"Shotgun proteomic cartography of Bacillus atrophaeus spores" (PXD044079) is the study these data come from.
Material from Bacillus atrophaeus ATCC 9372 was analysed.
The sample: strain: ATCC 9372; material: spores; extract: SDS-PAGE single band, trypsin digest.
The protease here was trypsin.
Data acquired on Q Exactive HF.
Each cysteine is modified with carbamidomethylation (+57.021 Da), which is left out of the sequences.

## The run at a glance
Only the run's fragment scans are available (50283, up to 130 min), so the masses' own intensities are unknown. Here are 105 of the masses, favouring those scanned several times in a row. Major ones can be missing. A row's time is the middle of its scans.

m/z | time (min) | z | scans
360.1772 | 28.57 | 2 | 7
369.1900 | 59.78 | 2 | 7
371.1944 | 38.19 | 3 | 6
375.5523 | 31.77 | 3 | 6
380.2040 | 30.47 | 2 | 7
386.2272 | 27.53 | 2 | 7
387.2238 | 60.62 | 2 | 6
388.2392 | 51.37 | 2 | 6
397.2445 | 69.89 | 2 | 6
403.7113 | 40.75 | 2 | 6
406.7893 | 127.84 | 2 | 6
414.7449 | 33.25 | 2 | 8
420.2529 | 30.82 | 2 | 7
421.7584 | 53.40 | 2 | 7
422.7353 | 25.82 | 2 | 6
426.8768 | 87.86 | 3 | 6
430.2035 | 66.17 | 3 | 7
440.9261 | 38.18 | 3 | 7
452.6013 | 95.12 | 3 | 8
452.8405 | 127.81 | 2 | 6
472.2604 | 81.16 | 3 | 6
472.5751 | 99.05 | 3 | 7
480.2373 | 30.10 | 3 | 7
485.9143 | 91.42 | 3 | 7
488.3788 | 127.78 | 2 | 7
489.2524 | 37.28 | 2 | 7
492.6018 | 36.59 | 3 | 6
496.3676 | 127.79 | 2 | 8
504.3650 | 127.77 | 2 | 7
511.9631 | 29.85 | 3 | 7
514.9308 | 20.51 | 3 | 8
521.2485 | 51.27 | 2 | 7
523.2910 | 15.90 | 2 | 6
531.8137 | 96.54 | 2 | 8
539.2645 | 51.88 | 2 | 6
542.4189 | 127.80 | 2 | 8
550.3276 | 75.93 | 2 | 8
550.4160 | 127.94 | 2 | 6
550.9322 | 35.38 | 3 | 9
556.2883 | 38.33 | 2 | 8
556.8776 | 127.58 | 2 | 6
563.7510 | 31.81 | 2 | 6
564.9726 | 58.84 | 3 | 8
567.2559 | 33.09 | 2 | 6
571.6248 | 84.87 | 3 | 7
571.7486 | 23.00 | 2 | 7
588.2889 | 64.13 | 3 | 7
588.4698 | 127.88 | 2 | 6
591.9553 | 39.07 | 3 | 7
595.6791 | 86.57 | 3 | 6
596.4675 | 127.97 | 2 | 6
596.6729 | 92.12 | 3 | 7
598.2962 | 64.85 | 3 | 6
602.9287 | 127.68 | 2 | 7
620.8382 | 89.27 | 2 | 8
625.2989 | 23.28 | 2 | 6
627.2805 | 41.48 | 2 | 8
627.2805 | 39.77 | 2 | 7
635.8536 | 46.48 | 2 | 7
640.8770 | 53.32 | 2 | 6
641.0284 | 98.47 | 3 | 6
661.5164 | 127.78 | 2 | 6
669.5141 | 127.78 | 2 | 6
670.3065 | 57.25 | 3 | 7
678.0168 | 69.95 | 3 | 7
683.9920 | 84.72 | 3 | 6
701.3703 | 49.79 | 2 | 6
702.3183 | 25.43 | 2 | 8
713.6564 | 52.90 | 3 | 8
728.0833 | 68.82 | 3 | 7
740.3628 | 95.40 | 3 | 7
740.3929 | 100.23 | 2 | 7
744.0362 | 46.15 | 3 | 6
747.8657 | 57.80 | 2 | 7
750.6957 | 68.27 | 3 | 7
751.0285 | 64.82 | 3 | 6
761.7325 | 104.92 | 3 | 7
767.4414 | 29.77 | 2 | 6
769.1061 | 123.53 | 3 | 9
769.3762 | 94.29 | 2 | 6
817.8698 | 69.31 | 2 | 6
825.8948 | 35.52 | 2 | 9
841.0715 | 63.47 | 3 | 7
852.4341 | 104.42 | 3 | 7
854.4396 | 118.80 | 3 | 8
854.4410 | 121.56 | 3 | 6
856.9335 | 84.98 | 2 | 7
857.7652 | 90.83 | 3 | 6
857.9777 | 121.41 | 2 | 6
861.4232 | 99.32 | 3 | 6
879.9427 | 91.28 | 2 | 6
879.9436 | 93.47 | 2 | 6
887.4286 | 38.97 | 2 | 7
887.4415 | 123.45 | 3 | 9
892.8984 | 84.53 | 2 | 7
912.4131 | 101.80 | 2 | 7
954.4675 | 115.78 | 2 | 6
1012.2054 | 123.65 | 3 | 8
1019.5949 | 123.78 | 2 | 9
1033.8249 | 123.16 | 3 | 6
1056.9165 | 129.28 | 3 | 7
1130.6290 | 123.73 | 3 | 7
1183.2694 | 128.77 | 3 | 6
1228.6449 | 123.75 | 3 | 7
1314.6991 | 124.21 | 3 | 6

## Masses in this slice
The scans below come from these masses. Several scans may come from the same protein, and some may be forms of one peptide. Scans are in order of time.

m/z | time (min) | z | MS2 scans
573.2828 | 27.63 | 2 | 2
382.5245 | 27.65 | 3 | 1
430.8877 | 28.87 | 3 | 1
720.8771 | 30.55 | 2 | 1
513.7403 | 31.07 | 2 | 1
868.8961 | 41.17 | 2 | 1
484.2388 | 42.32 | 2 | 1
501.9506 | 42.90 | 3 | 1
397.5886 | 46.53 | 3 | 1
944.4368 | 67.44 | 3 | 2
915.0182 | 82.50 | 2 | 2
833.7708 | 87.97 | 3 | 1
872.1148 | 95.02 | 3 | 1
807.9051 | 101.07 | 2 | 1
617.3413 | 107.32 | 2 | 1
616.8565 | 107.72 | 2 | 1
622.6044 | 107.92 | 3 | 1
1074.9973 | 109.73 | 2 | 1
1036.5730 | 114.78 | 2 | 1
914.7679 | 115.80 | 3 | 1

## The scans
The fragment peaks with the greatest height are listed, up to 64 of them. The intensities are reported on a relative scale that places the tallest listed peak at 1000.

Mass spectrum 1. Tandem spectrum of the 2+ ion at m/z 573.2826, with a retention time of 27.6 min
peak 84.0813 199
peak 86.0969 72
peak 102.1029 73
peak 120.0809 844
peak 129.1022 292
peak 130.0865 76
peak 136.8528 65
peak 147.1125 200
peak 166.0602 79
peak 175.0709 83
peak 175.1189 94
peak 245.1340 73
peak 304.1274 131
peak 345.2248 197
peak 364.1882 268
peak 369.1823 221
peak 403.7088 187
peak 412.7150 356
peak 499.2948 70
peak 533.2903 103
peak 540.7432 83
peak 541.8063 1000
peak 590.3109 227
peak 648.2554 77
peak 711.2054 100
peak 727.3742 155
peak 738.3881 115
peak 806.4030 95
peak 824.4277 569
Putative IDs:
1. SSFPHGVASEK: 99%
Assignments: {"imm K-NH3": 84.0813, "imm F": 120.0809, "y1-H2O+": 129.1022, "y1-NH3+": 130.0865, "y1+": 147.1125, "b2+": 175.0709, "b3-H2O+": 304.1274, "y7++": 364.1882, "y8-H2O++": 403.7088, "y8++": 412.7150, "y5+": 533.2903, "y6+": 590.3109, "y7+": 727.3742, "y8-H2O+": 806.4030, "y8+": 824.4277}

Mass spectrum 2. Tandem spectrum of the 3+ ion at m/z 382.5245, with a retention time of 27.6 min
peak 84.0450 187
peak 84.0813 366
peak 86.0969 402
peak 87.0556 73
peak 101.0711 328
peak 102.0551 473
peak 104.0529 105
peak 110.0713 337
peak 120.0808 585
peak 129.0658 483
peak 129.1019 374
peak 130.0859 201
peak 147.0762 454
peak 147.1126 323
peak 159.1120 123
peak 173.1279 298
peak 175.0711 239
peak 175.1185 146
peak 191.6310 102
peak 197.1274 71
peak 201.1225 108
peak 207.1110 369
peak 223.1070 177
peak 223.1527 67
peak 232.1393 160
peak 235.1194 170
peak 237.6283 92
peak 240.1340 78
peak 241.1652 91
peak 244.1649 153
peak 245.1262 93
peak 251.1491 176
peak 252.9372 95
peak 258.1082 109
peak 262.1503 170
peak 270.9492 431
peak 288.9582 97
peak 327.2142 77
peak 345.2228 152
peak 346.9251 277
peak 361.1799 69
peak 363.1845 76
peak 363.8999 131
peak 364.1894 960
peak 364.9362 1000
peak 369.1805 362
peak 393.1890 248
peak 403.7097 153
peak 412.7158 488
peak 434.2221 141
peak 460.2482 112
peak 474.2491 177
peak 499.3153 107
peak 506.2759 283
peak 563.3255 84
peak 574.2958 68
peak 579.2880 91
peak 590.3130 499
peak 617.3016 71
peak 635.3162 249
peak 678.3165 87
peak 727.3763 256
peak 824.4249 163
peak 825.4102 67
The same neutral mass as scan 1, at another charge and at about the same time. Shared peaks include scan 1's b2+, y1+, y6+, y7+, y7++, y8+ and y8++.
Putative IDs:
1. SSFPHGVASEK: 99%
Assignments: {"imm E-H2O": 84.0450, "imm K-NH3": 84.0813, "imm E": 102.0551, "imm H": 110.0713, "imm F": 120.0808, "y1-H2O+": 129.1019, "y1-NH3+": 130.0859, "a2+": 147.0762, "y1+": 147.1126, "b2+": 175.0711, "y3+": 363.1845, "y7++": 364.1894, "y8-H2O++": 403.7097, "y8++": 412.7158, "y4+": 434.2221, "y6+": 590.3130, "y7+": 727.3763, "y8+": 824.4249}

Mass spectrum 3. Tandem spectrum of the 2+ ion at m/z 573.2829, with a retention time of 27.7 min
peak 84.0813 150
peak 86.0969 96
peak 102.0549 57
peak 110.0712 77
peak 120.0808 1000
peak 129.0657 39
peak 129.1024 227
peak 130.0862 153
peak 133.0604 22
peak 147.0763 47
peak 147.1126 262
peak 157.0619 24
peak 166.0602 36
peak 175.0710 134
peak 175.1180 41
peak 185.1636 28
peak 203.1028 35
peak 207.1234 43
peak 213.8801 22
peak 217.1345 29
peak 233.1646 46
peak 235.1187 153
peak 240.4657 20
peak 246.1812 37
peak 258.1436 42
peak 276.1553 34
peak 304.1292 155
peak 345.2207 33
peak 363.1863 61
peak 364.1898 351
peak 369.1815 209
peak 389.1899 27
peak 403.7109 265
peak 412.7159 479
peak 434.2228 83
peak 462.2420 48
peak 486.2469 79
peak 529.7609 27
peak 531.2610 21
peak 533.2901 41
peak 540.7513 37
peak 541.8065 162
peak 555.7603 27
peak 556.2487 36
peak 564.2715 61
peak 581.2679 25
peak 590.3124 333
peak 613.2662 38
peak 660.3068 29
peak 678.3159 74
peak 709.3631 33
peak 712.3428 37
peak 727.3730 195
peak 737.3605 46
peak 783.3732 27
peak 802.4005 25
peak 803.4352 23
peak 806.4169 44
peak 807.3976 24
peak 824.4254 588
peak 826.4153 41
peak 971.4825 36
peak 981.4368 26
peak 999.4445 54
The same neutral mass as scan 2, at another charge and at about the same time. The peaks in common include scan 2's y1+, y3+, y4+, y6+, y7+, y7++, y8+ and y8++.
Putative IDs:
1. SSFPHGVASEK: 99%
Assignments: {"imm K-NH3": 84.0813, "imm E": 102.0549, "imm H": 110.0712, "imm F": 120.0808, "y1-H2O+": 129.1024, "y1-NH3+": 130.0862, "a2+": 147.0763, "y1+": 147.1126, "b2-H2O+": 157.0619, "b2+": 175.0710, "internal PH-CO": 207.1234, "internal PH": 235.1187, "y2-H2O+": 258.1436, "y2+": 276.1553, "b3-H2O+": 304.1292, "y3+": 363.1863, "y7++": 364.1898, "y8-H2O++": 403.7109, "y8++": 412.7159, "y4+": 434.2228, "internal PHGVA": 462.2420, "y9++": 486.2469, "y10++": 529.7609, "y5+": 533.2901, "b5+": 556.2487, "parent-H2O++": 564.2715, "y6+": 590.3124, "b6+": 613.2662, "y7-H2O+": 709.3631, "b7+": 712.3428, "y7+": 727.3730, "b8+": 783.3732, "y8-H2O+": 806.4169, "y8-NH3+": 807.3976, "y8+": 824.4254, "y9+": 971.4825, "b10-H2O+": 981.4368, "b10+": 999.4445}

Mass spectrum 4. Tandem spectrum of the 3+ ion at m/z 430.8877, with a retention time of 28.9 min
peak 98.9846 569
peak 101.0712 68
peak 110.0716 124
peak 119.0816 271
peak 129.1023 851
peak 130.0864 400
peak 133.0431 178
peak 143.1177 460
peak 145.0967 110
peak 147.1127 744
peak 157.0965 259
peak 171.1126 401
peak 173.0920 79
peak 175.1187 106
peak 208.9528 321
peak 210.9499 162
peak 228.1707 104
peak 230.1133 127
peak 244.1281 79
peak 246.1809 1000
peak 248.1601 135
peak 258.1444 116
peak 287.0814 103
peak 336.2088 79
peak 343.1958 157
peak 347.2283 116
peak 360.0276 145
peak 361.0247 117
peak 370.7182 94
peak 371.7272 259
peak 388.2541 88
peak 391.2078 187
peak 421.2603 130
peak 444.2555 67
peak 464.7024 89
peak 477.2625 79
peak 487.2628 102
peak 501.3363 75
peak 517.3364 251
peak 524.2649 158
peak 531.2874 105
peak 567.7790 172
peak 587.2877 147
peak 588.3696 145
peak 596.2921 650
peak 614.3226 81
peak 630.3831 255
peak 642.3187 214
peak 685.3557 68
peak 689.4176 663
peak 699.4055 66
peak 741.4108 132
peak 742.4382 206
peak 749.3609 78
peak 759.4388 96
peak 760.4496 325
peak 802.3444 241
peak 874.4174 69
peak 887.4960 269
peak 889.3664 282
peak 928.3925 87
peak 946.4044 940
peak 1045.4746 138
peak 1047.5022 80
Putative IDs:
1. VGSCGAIREDVK: 99%
Assignments: {"a2+": 129.1023, "y1-NH3+": 130.0864, "imm C(cam)": 133.0431, "y1+": 147.1127, "b2+": 157.0965, "y2-H2O+": 228.1707, "b3+": 244.1281, "y2+": 246.1809, "y3-H2O+": 343.1958, "y8++": 444.2555, "y9++": 524.2649, "y10++": 567.7790, "y11-H2O++": 587.2877, "y11++": 596.2921, "y6-H2O+": 741.4108, "y6+": 759.4388, "y8+": 887.4960, "b10+": 1045.4746}
Looks chimeric with: VATAAVVTK, 2+, precursor 430.27. Ions: b2+ 171.1126, y2+ 248.1601, y3+ 347.2283, y5+ 517.3364, y6+ 588.3696, y7+ 689.4176

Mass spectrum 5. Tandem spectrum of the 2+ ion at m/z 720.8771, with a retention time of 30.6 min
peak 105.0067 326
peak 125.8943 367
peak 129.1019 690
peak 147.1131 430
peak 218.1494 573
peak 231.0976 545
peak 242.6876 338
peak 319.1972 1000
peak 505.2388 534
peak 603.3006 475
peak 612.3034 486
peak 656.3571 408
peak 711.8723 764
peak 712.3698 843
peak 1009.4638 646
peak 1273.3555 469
Putative IDs:
1. EADALTRDHITAK: 90%
Assignments: {"y1-H2O+": 129.1019, "y1+": 147.1131, "y2+": 218.1494, "y3+": 319.1972, "b9++": 505.2388, "b11-H2O++": 603.3006, "b11++": 612.3034, "y12++": 656.3571, "parent-H2O++": 711.8723, "parent-NH3++": 712.3698, "b9+": 1009.4638}

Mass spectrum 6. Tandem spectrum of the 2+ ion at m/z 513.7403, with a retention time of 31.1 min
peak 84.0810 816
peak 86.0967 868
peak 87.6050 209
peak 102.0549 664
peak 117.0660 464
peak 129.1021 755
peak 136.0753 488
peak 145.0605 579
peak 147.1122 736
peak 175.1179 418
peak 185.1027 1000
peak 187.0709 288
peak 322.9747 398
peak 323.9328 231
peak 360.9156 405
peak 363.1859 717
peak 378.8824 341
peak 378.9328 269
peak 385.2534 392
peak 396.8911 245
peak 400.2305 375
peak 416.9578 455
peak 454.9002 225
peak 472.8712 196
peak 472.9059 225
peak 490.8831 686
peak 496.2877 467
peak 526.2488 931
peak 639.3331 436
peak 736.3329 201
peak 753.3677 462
Putative IDs:
1. SGENLYSEK: 99%
Assignments: {"imm K-NH3": 84.0810, "imm L/I": 86.0967, "imm E": 102.0549, "a2+": 117.0660, "y1-H2O+": 129.1021, "imm Y": 136.0753, "b2+": 145.0605, "y1+": 147.1122, "y3+": 363.1859, "y4+": 526.2488, "y5+": 639.3331, "y6+": 753.3677}

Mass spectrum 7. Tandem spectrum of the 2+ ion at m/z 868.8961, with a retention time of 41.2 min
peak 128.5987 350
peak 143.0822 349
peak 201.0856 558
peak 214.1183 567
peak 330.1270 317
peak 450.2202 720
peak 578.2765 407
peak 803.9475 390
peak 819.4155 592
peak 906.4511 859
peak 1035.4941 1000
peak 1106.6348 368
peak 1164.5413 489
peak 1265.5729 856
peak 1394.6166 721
Putative IDs:
1. AAAEETEESIQQSSEK: 99%
Assignments: {"b2+": 143.0822, "internal AE": 201.0856, "b3+": 214.1183, "internal AEE": 330.1270, "y4+": 450.2202, "y5+": 578.2765, "y7+": 819.4155, "y8+": 906.4511, "y9+": 1035.4941, "y10+": 1164.5413, "y11+": 1265.5729, "y12+": 1394.6166}

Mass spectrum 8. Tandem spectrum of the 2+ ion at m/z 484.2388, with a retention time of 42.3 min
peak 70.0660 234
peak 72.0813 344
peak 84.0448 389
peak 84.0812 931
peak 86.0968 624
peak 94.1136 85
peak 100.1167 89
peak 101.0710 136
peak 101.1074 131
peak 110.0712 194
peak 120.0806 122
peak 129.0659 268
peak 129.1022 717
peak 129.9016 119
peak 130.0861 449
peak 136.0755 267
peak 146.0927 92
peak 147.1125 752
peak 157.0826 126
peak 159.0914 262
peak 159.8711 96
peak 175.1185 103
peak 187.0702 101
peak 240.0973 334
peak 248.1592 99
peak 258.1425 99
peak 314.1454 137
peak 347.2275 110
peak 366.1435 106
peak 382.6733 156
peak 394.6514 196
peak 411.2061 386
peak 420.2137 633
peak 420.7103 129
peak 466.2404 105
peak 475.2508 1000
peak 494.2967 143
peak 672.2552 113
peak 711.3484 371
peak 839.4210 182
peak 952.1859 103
Putative IDs:
1. QQGCFSIK: 99%
Assignments: {"imm Q-NH3": 84.0448, "imm K-NH3": 84.0812, "imm L/I": 86.0968, "a1+": 101.0710, "imm K": 101.1074, "imm F": 120.0806, "y1-H2O+": 129.1022, "y1-NH3+": 130.0861, "y1+": 147.1125, "b2-NH3+": 240.0973, "b3+": 314.1454, "y3+": 347.2275, "y7-H2O++": 411.2061, "y4+": 494.2967, "y6+": 711.3484}

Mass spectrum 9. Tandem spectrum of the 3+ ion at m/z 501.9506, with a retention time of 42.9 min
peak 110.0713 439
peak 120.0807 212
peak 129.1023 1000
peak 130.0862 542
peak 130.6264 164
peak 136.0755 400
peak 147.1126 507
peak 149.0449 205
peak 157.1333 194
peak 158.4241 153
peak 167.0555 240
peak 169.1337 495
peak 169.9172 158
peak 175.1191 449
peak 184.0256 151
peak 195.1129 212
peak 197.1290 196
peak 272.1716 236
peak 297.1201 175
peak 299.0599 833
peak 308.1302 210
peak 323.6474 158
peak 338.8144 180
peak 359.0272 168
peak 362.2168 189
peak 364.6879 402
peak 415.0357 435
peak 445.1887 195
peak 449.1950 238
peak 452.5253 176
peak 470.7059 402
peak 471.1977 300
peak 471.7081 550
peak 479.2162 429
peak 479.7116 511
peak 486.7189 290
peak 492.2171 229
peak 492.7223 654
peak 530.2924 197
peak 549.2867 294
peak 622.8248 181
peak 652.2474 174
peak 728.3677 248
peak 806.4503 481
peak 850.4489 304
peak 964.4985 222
Putative IDs: no reliable match

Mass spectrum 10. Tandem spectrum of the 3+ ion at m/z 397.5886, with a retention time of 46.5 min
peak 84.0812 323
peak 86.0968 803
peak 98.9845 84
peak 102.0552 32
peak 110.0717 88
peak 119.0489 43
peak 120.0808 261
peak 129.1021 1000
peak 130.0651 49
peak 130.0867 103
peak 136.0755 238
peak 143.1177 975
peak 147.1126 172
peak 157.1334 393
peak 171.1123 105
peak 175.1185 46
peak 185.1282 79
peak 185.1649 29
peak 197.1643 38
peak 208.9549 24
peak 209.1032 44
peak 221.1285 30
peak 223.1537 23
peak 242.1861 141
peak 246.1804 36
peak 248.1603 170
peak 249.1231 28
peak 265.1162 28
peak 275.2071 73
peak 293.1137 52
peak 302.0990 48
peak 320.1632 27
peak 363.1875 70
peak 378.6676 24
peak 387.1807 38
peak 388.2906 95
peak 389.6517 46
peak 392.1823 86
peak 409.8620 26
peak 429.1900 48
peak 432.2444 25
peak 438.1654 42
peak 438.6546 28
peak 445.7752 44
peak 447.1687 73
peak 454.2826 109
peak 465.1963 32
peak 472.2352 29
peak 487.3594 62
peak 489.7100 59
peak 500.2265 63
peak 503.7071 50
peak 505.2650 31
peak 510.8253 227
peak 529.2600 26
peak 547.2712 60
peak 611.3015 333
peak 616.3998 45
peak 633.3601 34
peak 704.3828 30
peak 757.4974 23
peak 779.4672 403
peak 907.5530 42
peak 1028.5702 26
Putative IDs:
1. GILKYEVLKK: 99%
Assignments: {"imm K-NH3": 84.0812, "imm L/I": 86.0968, "imm E": 102.0552, "y1-H2O+": 129.1021, "y1-NH3+": 130.0867, "imm Y": 136.0755, "a2+": 143.1177, "y1+": 147.1126, "b2+": 171.1123, "internal LK": 242.1861, "internal YE-CO": 265.1162, "y2+": 275.2071, "internal YE": 293.1137, "y3+": 388.2906, "internal YEV": 392.1823, "y7++": 454.2826, "y4+": 487.3594, "internal YEVL": 505.2650, "y8++": 510.8253, "y5+": 616.3998, "y6+": 779.4672, "y7+": 907.5530}
Looks chimeric with: HAGYAFDADVK, 3+, precursor 398.52. Ions: b2+ 209.1032, y2+ 246.1804, b4+ 429.1900, y4+ 432.2444, b5+ 500.2265, y5+ 547.2712

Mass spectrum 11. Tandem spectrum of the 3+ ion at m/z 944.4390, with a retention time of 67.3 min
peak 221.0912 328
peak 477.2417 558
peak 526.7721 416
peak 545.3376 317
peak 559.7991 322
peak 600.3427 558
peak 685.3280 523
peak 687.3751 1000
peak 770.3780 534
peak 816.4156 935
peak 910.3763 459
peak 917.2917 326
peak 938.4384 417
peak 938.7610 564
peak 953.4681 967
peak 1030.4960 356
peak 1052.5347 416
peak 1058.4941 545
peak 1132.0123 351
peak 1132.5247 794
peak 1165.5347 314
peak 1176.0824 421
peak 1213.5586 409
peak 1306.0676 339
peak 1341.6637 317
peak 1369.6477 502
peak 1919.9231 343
Putative IDs:
1. GYGQYFGHSTGHGLGMEVHESPGLSAR: 90%
Assignments: {"b2+": 221.0912, "y9++": 477.2417, "y10++": 526.7721, "y6+": 600.3427, "y13++": 685.3280, "y7+": 687.3751, "y15++": 770.3780, "y8+": 816.4156, "b8+": 910.3763, "parent-H2O+++": 938.4384, "parent-NH3+++": 938.7610, "y9+": 953.4681, "y10+": 1052.5347, "y21++": 1058.4941, "y23++": 1213.5586, "y13+": 1369.6477}

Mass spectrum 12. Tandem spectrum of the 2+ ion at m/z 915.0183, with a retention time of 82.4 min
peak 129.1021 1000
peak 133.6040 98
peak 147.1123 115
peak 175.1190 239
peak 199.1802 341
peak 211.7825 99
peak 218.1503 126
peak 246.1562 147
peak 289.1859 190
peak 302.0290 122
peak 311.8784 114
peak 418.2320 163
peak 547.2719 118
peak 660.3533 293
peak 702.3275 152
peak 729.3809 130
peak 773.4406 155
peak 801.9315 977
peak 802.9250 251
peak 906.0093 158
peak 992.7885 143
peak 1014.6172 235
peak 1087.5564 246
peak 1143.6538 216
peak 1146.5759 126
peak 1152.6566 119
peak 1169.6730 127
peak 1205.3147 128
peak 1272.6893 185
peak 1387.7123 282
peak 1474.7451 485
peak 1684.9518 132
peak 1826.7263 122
Putative IDs:
1. LIKSDEEIKILEEAAK: 99%
Assignments: {"y1-H2O+": 129.1021, "y1+": 147.1123, "a2+": 199.1802, "y2+": 218.1503, "y3+": 289.1859, "y4+": 418.2320, "y5+": 547.2719, "y6+": 660.3533, "y13-NH3++": 729.3809, "y7+": 773.4406, "y14++": 801.9315, "parent-H2O++": 906.0093, "y9+": 1014.6172, "y10+": 1143.6538, "b10-NH3+": 1152.6566, "b10+": 1169.6730, "y11+": 1272.6893, "y12+": 1387.7123, "y13+": 1474.7451}

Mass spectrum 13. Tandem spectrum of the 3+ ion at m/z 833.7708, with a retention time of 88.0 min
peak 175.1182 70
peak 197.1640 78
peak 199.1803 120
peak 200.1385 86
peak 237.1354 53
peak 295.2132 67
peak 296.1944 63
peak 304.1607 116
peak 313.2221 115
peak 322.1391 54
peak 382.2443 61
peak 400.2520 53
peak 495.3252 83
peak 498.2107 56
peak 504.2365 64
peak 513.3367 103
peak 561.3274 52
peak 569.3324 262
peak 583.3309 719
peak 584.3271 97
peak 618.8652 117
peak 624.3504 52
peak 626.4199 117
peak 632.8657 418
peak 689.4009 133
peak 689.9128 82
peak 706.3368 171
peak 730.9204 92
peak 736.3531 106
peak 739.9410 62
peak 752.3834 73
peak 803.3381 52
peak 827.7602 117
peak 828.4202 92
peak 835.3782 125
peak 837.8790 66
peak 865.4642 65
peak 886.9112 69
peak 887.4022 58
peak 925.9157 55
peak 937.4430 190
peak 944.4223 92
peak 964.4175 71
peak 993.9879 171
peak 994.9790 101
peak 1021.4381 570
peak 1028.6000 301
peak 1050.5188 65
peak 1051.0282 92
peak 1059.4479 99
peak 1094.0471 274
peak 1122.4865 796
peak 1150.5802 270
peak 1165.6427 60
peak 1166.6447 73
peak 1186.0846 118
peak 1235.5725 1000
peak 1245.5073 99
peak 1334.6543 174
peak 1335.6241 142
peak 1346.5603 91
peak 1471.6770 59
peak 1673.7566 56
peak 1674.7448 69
Putative IDs:
1. KALSILTVSDHVLTGEETTAEER: 99%
Assignments: {"y1+": 175.1182, "b2+": 200.1385, "internal HV": 237.1354, "b3-H2O+": 295.2132, "b3-NH3+": 296.1944, "y2+": 304.1607, "b3+": 313.2221, "b4-H2O+": 382.2443, "b4+": 400.2520, "b5-H2O+": 495.3252, "y4+": 504.2365, "b5+": 513.3367, "b11++": 583.3309, "b12-NH3++": 624.3504, "b6+": 626.4199, "b12++": 632.8657, "b13++": 689.4009, "y6+": 706.3368, "b14-H2O++": 730.9204, "y13++": 736.3531, "b14++": 739.9410, "parent-H2O+++": 827.7602, "y7+": 835.3782, "y16++": 886.9112, "y17++": 937.4430, "y8+": 964.4175, "y18++": 993.9879, "y9+": 1021.4381, "b10+": 1028.6000, "y19++": 1050.5188, "y19++ isotope": 1051.0282, "y20++": 1094.0471, "y10+": 1122.4865, "y21++": 1150.5802, "b11+": 1165.6427, "b11+ isotope": 1166.6447, "y22++": 1186.0846, "y11+": 1235.5725, "y12+": 1334.6543, "y13+": 1471.6770, "y15+": 1673.7566}

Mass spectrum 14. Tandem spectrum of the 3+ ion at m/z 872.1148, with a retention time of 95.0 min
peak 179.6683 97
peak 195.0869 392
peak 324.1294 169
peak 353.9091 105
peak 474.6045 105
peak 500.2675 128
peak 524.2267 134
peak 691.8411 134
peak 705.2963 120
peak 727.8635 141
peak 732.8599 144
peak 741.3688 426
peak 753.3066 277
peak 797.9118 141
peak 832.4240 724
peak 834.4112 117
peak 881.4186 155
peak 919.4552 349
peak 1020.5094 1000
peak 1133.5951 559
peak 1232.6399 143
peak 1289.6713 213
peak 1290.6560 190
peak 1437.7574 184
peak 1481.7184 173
Putative IDs:
1. GHEAQTEKPSLFGVITSPGVQFER: 90%
Assignments: {"b2+": 195.0869, "b3+": 324.1294, "b13++": 691.8411, "b14-NH3++": 732.8599, "b14++": 741.3688, "b7+": 753.3066, "b15++": 797.9118, "y7+": 832.4240, "b8+": 881.4186, "y8+": 919.4552, "y9+": 1020.5094, "y10+": 1133.5951, "y11+": 1232.6399, "y12+": 1289.6713, "b14+": 1481.7184}

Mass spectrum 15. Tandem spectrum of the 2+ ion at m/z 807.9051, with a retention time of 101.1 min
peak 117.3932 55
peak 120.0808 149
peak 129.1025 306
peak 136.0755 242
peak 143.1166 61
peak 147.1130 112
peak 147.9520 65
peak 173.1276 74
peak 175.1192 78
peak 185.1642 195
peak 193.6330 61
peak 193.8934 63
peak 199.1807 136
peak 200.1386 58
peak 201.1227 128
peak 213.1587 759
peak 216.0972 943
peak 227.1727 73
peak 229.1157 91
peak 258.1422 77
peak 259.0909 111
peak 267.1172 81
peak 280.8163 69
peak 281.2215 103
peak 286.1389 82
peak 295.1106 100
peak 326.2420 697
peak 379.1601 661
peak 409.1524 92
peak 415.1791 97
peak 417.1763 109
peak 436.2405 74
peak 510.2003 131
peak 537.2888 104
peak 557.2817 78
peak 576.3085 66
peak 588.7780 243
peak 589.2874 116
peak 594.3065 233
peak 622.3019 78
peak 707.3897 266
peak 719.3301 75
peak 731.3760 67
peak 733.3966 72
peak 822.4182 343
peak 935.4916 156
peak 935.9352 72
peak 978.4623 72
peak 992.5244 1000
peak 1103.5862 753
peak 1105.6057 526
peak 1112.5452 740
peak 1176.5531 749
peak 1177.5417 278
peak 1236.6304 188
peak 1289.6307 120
Putative IDs:
1. TNYMLGIDIGTTSTK: 99%
Assignments: {"y1-H2O+": 129.1025, "imm Y": 136.0755, "y1+": 147.1130, "internal ID-CO": 201.1227, "b2+": 216.0972, "internal ID": 229.1157, "internal YM-CO": 267.1172, "internal GID": 286.1389, "internal YM": 295.1106, "b3+": 379.1601, "internal NYM": 409.1524, "y4+": 436.2405, "b4+": 510.2003, "y5+": 537.2888, "y6+": 594.3065, "y7+": 707.3897, "y8+": 822.4182, "y9+": 935.4916, "y10+": 992.5244, "y11+": 1105.6057}

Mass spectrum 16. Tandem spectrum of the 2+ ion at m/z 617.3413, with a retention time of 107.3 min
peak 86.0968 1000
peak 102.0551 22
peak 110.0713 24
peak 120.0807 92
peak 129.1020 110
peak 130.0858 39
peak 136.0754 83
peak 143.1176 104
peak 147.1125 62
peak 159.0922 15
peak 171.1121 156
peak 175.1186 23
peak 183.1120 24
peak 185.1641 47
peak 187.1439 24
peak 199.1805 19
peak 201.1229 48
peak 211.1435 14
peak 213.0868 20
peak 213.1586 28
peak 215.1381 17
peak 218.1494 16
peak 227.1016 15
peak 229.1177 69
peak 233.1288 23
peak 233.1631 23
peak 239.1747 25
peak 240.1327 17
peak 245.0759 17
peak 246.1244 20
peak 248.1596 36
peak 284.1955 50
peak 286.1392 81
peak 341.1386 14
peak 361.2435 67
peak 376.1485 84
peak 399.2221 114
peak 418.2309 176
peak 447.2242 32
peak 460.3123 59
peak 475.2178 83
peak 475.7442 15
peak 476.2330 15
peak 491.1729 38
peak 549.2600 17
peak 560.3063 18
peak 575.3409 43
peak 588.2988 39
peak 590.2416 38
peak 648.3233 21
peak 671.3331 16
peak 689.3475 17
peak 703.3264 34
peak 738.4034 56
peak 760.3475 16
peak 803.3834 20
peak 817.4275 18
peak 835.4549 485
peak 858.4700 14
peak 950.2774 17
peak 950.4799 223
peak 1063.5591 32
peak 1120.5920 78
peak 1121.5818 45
Putative IDs:
1. LGIDPYDVLTK: 99%
Assignments: {"imm L/I": 86.0968, "y1-H2O+": 129.1020, "y1-NH3+": 130.0858, "imm Y": 136.0754, "a2+": 143.1176, "y1+": 147.1125, "b2+": 171.1121, "internal VL-CO": 185.1641, "internal LT-CO": 187.1439, "internal ID-CO": 201.1229, "internal DP": 213.0868, "internal VL": 213.1586, "internal LT": 215.1381, "internal ID": 229.1177, "y2+": 248.1596, "b3+": 284.1955, "internal GID": 286.1392, "y3+": 361.2435, "internal DPY": 376.1485, "b4+": 399.2221, "y7++": 418.2309, "y4+": 460.3123, "internal PYDV": 475.2178, "y8++": 475.7442, "internal DPYD": 491.1729, "y5+": 575.3409, "internal PYDVL": 588.2988, "internal PYDVLT": 689.3475, "y6+": 738.4034, "y7+": 835.4549, "y8+": 950.4799, "y9+": 1063.5591, "y10+": 1120.5920}

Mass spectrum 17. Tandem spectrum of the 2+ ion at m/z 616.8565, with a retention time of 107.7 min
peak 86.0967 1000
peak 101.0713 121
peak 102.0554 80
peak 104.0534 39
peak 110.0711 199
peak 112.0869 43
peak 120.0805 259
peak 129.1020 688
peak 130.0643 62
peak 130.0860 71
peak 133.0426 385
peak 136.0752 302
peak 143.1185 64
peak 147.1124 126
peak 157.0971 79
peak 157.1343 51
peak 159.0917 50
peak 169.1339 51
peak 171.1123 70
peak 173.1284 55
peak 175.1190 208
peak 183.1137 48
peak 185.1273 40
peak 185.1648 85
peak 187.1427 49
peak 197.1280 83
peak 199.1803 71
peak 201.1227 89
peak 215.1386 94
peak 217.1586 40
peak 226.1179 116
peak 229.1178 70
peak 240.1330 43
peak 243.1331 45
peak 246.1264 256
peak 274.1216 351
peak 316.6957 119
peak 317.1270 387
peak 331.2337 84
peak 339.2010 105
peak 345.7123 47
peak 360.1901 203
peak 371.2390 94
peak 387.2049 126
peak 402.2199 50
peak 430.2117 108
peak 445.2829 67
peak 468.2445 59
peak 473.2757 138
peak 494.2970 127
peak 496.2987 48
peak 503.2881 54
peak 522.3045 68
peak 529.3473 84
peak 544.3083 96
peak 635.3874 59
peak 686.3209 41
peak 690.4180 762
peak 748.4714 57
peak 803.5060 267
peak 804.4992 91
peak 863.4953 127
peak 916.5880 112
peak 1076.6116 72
Putative IDs:
1. GVCLIPVYLAK: 99%
Assignments: {"imm L/I": 86.0967, "a2+": 129.1020, "y1-NH3+": 130.0860, "imm C(cam)": 133.0426, "imm Y": 136.0752, "y1+": 147.1124, "b2+": 157.0971, "internal LA-CO": 157.1343, "internal PV-CO": 169.1339, "internal LA": 185.1273, "internal PV": 197.1280, "y2-NH3+": 201.1227, "internal CL-CO": 246.1264, "internal CL": 274.1216, "b3+": 317.1270, "y3+": 331.2337, "y6++": 345.7123, "internal PVY": 360.1901, "internal CLI": 387.2049, "a4+": 402.2199, "b4+": 430.2117, "internal IPVY": 473.2757, "y4+": 494.2970, "internal PVYLA": 544.3083, "y6+": 690.4180, "y7+": 803.5060, "y8+": 916.5880, "y9+": 1076.6116}

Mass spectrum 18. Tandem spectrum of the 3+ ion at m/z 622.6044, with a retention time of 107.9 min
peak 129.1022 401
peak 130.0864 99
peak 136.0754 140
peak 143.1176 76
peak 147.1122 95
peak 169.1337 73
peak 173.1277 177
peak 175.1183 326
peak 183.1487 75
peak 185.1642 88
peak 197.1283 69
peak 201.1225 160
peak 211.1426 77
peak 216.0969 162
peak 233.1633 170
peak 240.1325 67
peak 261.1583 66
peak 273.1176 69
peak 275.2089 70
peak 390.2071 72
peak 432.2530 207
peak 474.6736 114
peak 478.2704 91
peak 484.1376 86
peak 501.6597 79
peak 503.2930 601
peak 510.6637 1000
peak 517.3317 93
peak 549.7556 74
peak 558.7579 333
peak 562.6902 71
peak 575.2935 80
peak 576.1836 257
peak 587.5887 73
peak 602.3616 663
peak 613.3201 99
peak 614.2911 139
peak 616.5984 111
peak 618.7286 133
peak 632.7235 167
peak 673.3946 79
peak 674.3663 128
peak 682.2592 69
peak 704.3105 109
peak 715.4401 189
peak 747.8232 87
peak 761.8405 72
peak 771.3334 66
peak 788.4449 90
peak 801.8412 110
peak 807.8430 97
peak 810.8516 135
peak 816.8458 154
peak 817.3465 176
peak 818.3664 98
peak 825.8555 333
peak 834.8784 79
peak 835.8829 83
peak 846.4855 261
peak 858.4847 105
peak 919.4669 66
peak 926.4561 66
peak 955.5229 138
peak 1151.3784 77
Putative IDs:
1. SQGADSSSFDMIVASGLR + a calcium ion in place of two protons (+37.947 Da) (site open): 90%
Assignments: {"y1+": 175.1183, "b2+": 216.0969, "b3+": 273.1176, "y4+": 432.2530, "y5+": 503.2930, "y6+": 602.3616, "parent-H2O+++": 616.5984, "y13++": 704.3105, "y7+": 715.4401, "y14++": 761.8405, "y16-H2O++": 816.8458, "y16-NH3++": 817.3465, "y16++": 825.8555, "y8+": 846.4855, "b11+": 1151.3784}

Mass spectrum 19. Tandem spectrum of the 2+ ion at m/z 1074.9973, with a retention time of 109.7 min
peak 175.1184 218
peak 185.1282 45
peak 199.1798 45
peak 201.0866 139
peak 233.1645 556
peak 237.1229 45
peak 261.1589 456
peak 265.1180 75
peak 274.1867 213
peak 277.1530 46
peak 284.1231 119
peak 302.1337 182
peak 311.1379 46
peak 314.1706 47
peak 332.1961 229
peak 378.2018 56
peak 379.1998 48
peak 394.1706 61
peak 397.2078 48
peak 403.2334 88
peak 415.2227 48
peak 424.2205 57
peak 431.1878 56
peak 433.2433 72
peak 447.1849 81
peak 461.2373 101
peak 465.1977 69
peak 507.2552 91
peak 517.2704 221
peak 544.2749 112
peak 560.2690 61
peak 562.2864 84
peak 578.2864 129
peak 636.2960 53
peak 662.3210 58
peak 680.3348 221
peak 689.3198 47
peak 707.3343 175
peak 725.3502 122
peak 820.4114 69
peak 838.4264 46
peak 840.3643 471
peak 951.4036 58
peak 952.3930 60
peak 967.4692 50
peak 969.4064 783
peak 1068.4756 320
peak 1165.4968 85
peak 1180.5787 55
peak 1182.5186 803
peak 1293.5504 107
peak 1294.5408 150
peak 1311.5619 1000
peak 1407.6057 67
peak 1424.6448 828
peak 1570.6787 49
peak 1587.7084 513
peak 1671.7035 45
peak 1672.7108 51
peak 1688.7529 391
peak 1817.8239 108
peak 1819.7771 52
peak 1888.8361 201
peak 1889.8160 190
Putative IDs:
1. FIAETYLENVECYNEVR: 99%
Assignments: {"y1+": 175.1184, "internal IA": 185.1282, "internal AE": 201.0866, "a2+": 233.1645, "internal TY-CO": 237.1229, "b2+": 261.1589, "internal TY": 265.1180, "y2+": 274.1867, "internal YL": 277.1530, "internal AET-H2O": 284.1231, "internal AET": 302.1337, "internal IAE": 314.1706, "b3+": 332.1961, "internal TYL": 378.2018, "y3+": 403.2334, "a4+": 433.2433, "b4+": 461.2373, "internal AETY": 465.1977, "y4+": 517.2704, "b5-H2O+": 544.2749, "b5+": 562.2864, "y5-H2O+": 662.3210, "y5+": 680.3348, "b6-H2O+": 707.3343, "b6+": 725.3502, "b7+": 838.4264, "y6+": 840.3643, "y7-H2O+": 951.4036, "b8+": 967.4692, "y7+": 969.4064, "y8+": 1068.4756, "y9-NH3+": 1165.4968, "b10+": 1180.5787, "y9+": 1182.5186, "y10-H2O+": 1293.5504, "y10-NH3+": 1294.5408, "y10+": 1311.5619, "y11-NH3+": 1407.6057, "y11+": 1424.6448, "y12-NH3+": 1570.6787, "y12+": 1587.7084, "y13+": 1688.7529, "y15+": 1888.8361}

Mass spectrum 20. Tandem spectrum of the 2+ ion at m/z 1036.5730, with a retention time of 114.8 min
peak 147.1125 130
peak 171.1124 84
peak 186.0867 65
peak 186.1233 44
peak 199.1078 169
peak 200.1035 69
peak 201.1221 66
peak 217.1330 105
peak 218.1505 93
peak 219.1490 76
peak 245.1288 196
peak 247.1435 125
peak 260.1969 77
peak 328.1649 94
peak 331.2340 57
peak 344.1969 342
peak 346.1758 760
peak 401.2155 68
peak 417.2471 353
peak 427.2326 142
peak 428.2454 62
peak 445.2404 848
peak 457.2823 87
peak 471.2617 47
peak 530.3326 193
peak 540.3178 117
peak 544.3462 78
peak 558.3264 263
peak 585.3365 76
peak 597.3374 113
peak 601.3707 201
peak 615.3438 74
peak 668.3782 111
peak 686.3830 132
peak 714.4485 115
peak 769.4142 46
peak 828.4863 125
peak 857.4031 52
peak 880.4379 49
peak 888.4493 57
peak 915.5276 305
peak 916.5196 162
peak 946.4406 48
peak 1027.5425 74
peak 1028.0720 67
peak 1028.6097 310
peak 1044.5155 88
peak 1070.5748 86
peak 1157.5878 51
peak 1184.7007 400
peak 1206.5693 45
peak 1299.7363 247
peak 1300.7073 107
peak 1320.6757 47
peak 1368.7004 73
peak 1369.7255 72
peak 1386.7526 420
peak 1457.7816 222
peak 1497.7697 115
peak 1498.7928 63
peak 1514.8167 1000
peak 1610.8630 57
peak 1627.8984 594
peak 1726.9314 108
Putative IDs:
1. TPFVIGASDGVLSNLGVNAIK: 99%
Assignments: {"y1+": 147.1125, "a2+": 171.1124, "internal NA": 186.0867, "b2+": 199.1078, "internal LS": 201.1221, "internal PF-CO": 217.1330, "internal FV-CO": 219.1490, "internal PF": 245.1288, "internal FV": 247.1435, "y2+": 260.1969, "b3-H2O+": 328.1649, "y3+": 331.2340, "internal PFV": 344.1969, "b3+": 346.1758, "a4+": 417.2471, "b4-H2O+": 427.2326, "y4-NH3+": 428.2454, "b4+": 445.2404, "internal PFVI": 457.2823, "a5+": 530.3326, "b5-H2O+": 540.3178, "y5+": 544.3462, "b5+": 558.3264, "internal PFVIGA": 585.3365, "b6-H2O+": 597.3374, "y6+": 601.3707, "b6+": 615.3438, "b7-H2O+": 668.3782, "b7+": 686.3830, "y7+": 714.4485, "y8+": 828.4863, "b9+": 888.4493, "y9+": 915.5276, "parent-NH3++": 1028.0720, "y10+": 1028.6097, "b11+": 1044.5155, "y12+": 1184.7007, "y13+": 1299.7363, "y14-NH3+": 1369.7255, "y14+": 1386.7526, "y15+": 1457.7816, "y16-NH3+": 1497.7697, "y16+": 1514.8167, "b17-NH3+": 1610.8630, "b17+": 1627.8984}

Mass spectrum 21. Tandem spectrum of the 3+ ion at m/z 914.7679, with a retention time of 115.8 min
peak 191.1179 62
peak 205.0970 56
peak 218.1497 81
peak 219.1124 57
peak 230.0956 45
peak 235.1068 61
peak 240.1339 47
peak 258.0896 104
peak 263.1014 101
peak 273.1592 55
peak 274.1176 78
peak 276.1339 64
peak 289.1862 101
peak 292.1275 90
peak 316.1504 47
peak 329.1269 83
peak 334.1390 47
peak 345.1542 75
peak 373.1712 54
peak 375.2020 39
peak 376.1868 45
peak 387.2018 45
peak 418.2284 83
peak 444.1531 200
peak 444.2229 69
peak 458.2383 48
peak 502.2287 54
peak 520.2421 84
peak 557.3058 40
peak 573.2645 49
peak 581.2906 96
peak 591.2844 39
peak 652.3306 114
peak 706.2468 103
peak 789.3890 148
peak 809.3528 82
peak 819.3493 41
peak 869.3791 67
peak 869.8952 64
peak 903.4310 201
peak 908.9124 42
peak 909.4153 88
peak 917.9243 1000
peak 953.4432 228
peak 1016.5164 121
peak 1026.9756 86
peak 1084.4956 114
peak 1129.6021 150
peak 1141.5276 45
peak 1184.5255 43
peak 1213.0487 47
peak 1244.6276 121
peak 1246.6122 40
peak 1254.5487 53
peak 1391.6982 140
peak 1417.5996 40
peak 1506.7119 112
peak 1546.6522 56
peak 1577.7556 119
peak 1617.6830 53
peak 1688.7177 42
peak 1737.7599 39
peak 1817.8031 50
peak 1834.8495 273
Putative IDs:
1. VAFGSIDFAPCADFDLLNHAYEAAK: 99%
Assignments: {"internal AF-CO": 191.1179, "internal FG": 205.0970, "y2+": 218.1497, "internal AF": 219.1124, "internal PC-CO": 230.0956, "internal AY": 235.1068, "internal PC": 258.0896, "internal DF": 263.1014, "internal FGS-H2O": 274.1176, "internal AFG": 276.1339, "y3+": 289.1862, "internal FGS": 292.1275, "internal SID": 316.1504, "internal APC": 329.1269, "internal DFA": 334.1390, "internal GSID": 373.1712, "b4+": 375.2020, "internal IDF": 376.1868, "y4+": 418.2284, "internal PCAD": 444.1531, "b5-H2O+": 444.2229, "b6-H2O+": 557.3058, "y5+": 581.2906, "y6+": 652.3306, "internal PCADFD": 706.2468, "y7+": 789.3890, "y8+": 903.4310, "y16-H2O++": 908.9124, "y16-NH3++": 909.4153, "y16++": 917.9243, "y17++": 953.4432, "y9+": 1016.5164, "y18++": 1026.9756, "y19++": 1084.4956, "y10+": 1129.6021, "y22++": 1213.0487, "y11+": 1244.6276, "b23-NH3++": 1254.5487, "y12+": 1391.6982, "y13+": 1506.7119, "y14+": 1577.7556, "y16-NH3+": 1817.8031, "y16+": 1834.8495}

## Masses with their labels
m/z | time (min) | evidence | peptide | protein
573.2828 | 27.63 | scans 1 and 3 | SSFPHGVASEK | Aminopeptidase (A0ABM5LYU6)
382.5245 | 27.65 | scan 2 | SSFPHGVASEK | Aminopeptidase (A0ABM5LYU6)
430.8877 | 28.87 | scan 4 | VGSCGAIREDVK | deoD
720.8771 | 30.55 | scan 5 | EADALTRDHITAK | Aminopeptidase (A0ABM5LYU6)
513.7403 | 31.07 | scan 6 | SGENLYSEK | Forespore protein required for alternative engulfment (A0ABN3ZGV1)
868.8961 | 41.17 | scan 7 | AAAEETEESIQQSSEK | Forespore protein required for alternative engulfment (A0ABN3ZGV1)
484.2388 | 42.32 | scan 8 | QQGCFSIK | DUF421 domain-containing protein (A0ABN3Z5F6)
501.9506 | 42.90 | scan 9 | not assigned | -
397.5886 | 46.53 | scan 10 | GILKYEVLKK | DUF421 domain-containing protein (A0ABN3Z5F6)
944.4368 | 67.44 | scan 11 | GYGQYFGHSTGHGLGMEVHESPGLSAR | Aminopeptidase (A0ABM5LYU6)
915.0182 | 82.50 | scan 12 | LIKSDEEIKILEEAAK | Aminopeptidase (A0ABM5LYU6)
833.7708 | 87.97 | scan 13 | KALSILTVSDHVLTGEETTAEER | deoD
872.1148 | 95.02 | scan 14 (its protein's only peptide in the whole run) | GHEAQTEKPSLFGVITSPGVQFER | Permease (A0ABM5LVQ6) (rests on one peptide)
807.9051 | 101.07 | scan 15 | TNYMLGIDIGTTSTK | Gluconate kinase (A0ABN3ZFA5)
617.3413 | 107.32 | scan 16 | LGIDPYDVLTK | Gluconate kinase (A0ABN3ZFA5)
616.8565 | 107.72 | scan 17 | GVCLIPVYLAK | DNA 3'-5' helicase IV (A0ABN3ZG60)
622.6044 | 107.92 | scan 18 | SQGADSSSFDMIVASGLR plus a calcium ion in place of two protons (+37.947 Da), site not determined | Aminopeptidase (A0ABM5LYU6)
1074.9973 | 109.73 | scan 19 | FIAETYLENVECYNEVR | deoD
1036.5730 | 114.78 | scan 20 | TPFVIGASDGVLSNLGVNAIK | Gluconate kinase (A0ABN3ZFA5)
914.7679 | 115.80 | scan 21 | VAFGSIDFAPCADFDLLNHAYEAAK | deoD

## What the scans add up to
- Scans 1, 2, 3, 5, 11, 12 and 18: 5 peptides of Aminopeptidase (BATR1942_10545, A0ABM5LYU6). These scans cover residues 126-141, 173-201 and 263-302 of its 353 residues.
- Scans 4, 13, 19 and 21: 4 peptides of Purine nucleoside phosphorylase DeoD-type (deoD, A0ABM5LY25). These scans cover residues 27-43, 88-99, 118-142 and 194-216 of its 232 residues.
- Scans 6 and 7: 2 peptides of Forespore protein required for alternative engulfment (BATR1942_16195, A0ABN3ZGV1). These scans cover residues 190-198 and 230-245 of its 295 residues.
- Scans 8 and 10: 2 peptides of DUF421 domain-containing protein (BATR1942_01155, A0ABN3Z5F6). These scans cover residues 101-110 and 124-131 of its 231 residues.
- Scans 15, 16 and 20: 3 peptides of Gluconate kinase (BATR1942_18015, A0ABN3ZFA5). These scans cover residues 2-16, 231-251 and 321-331 of its 513 residues.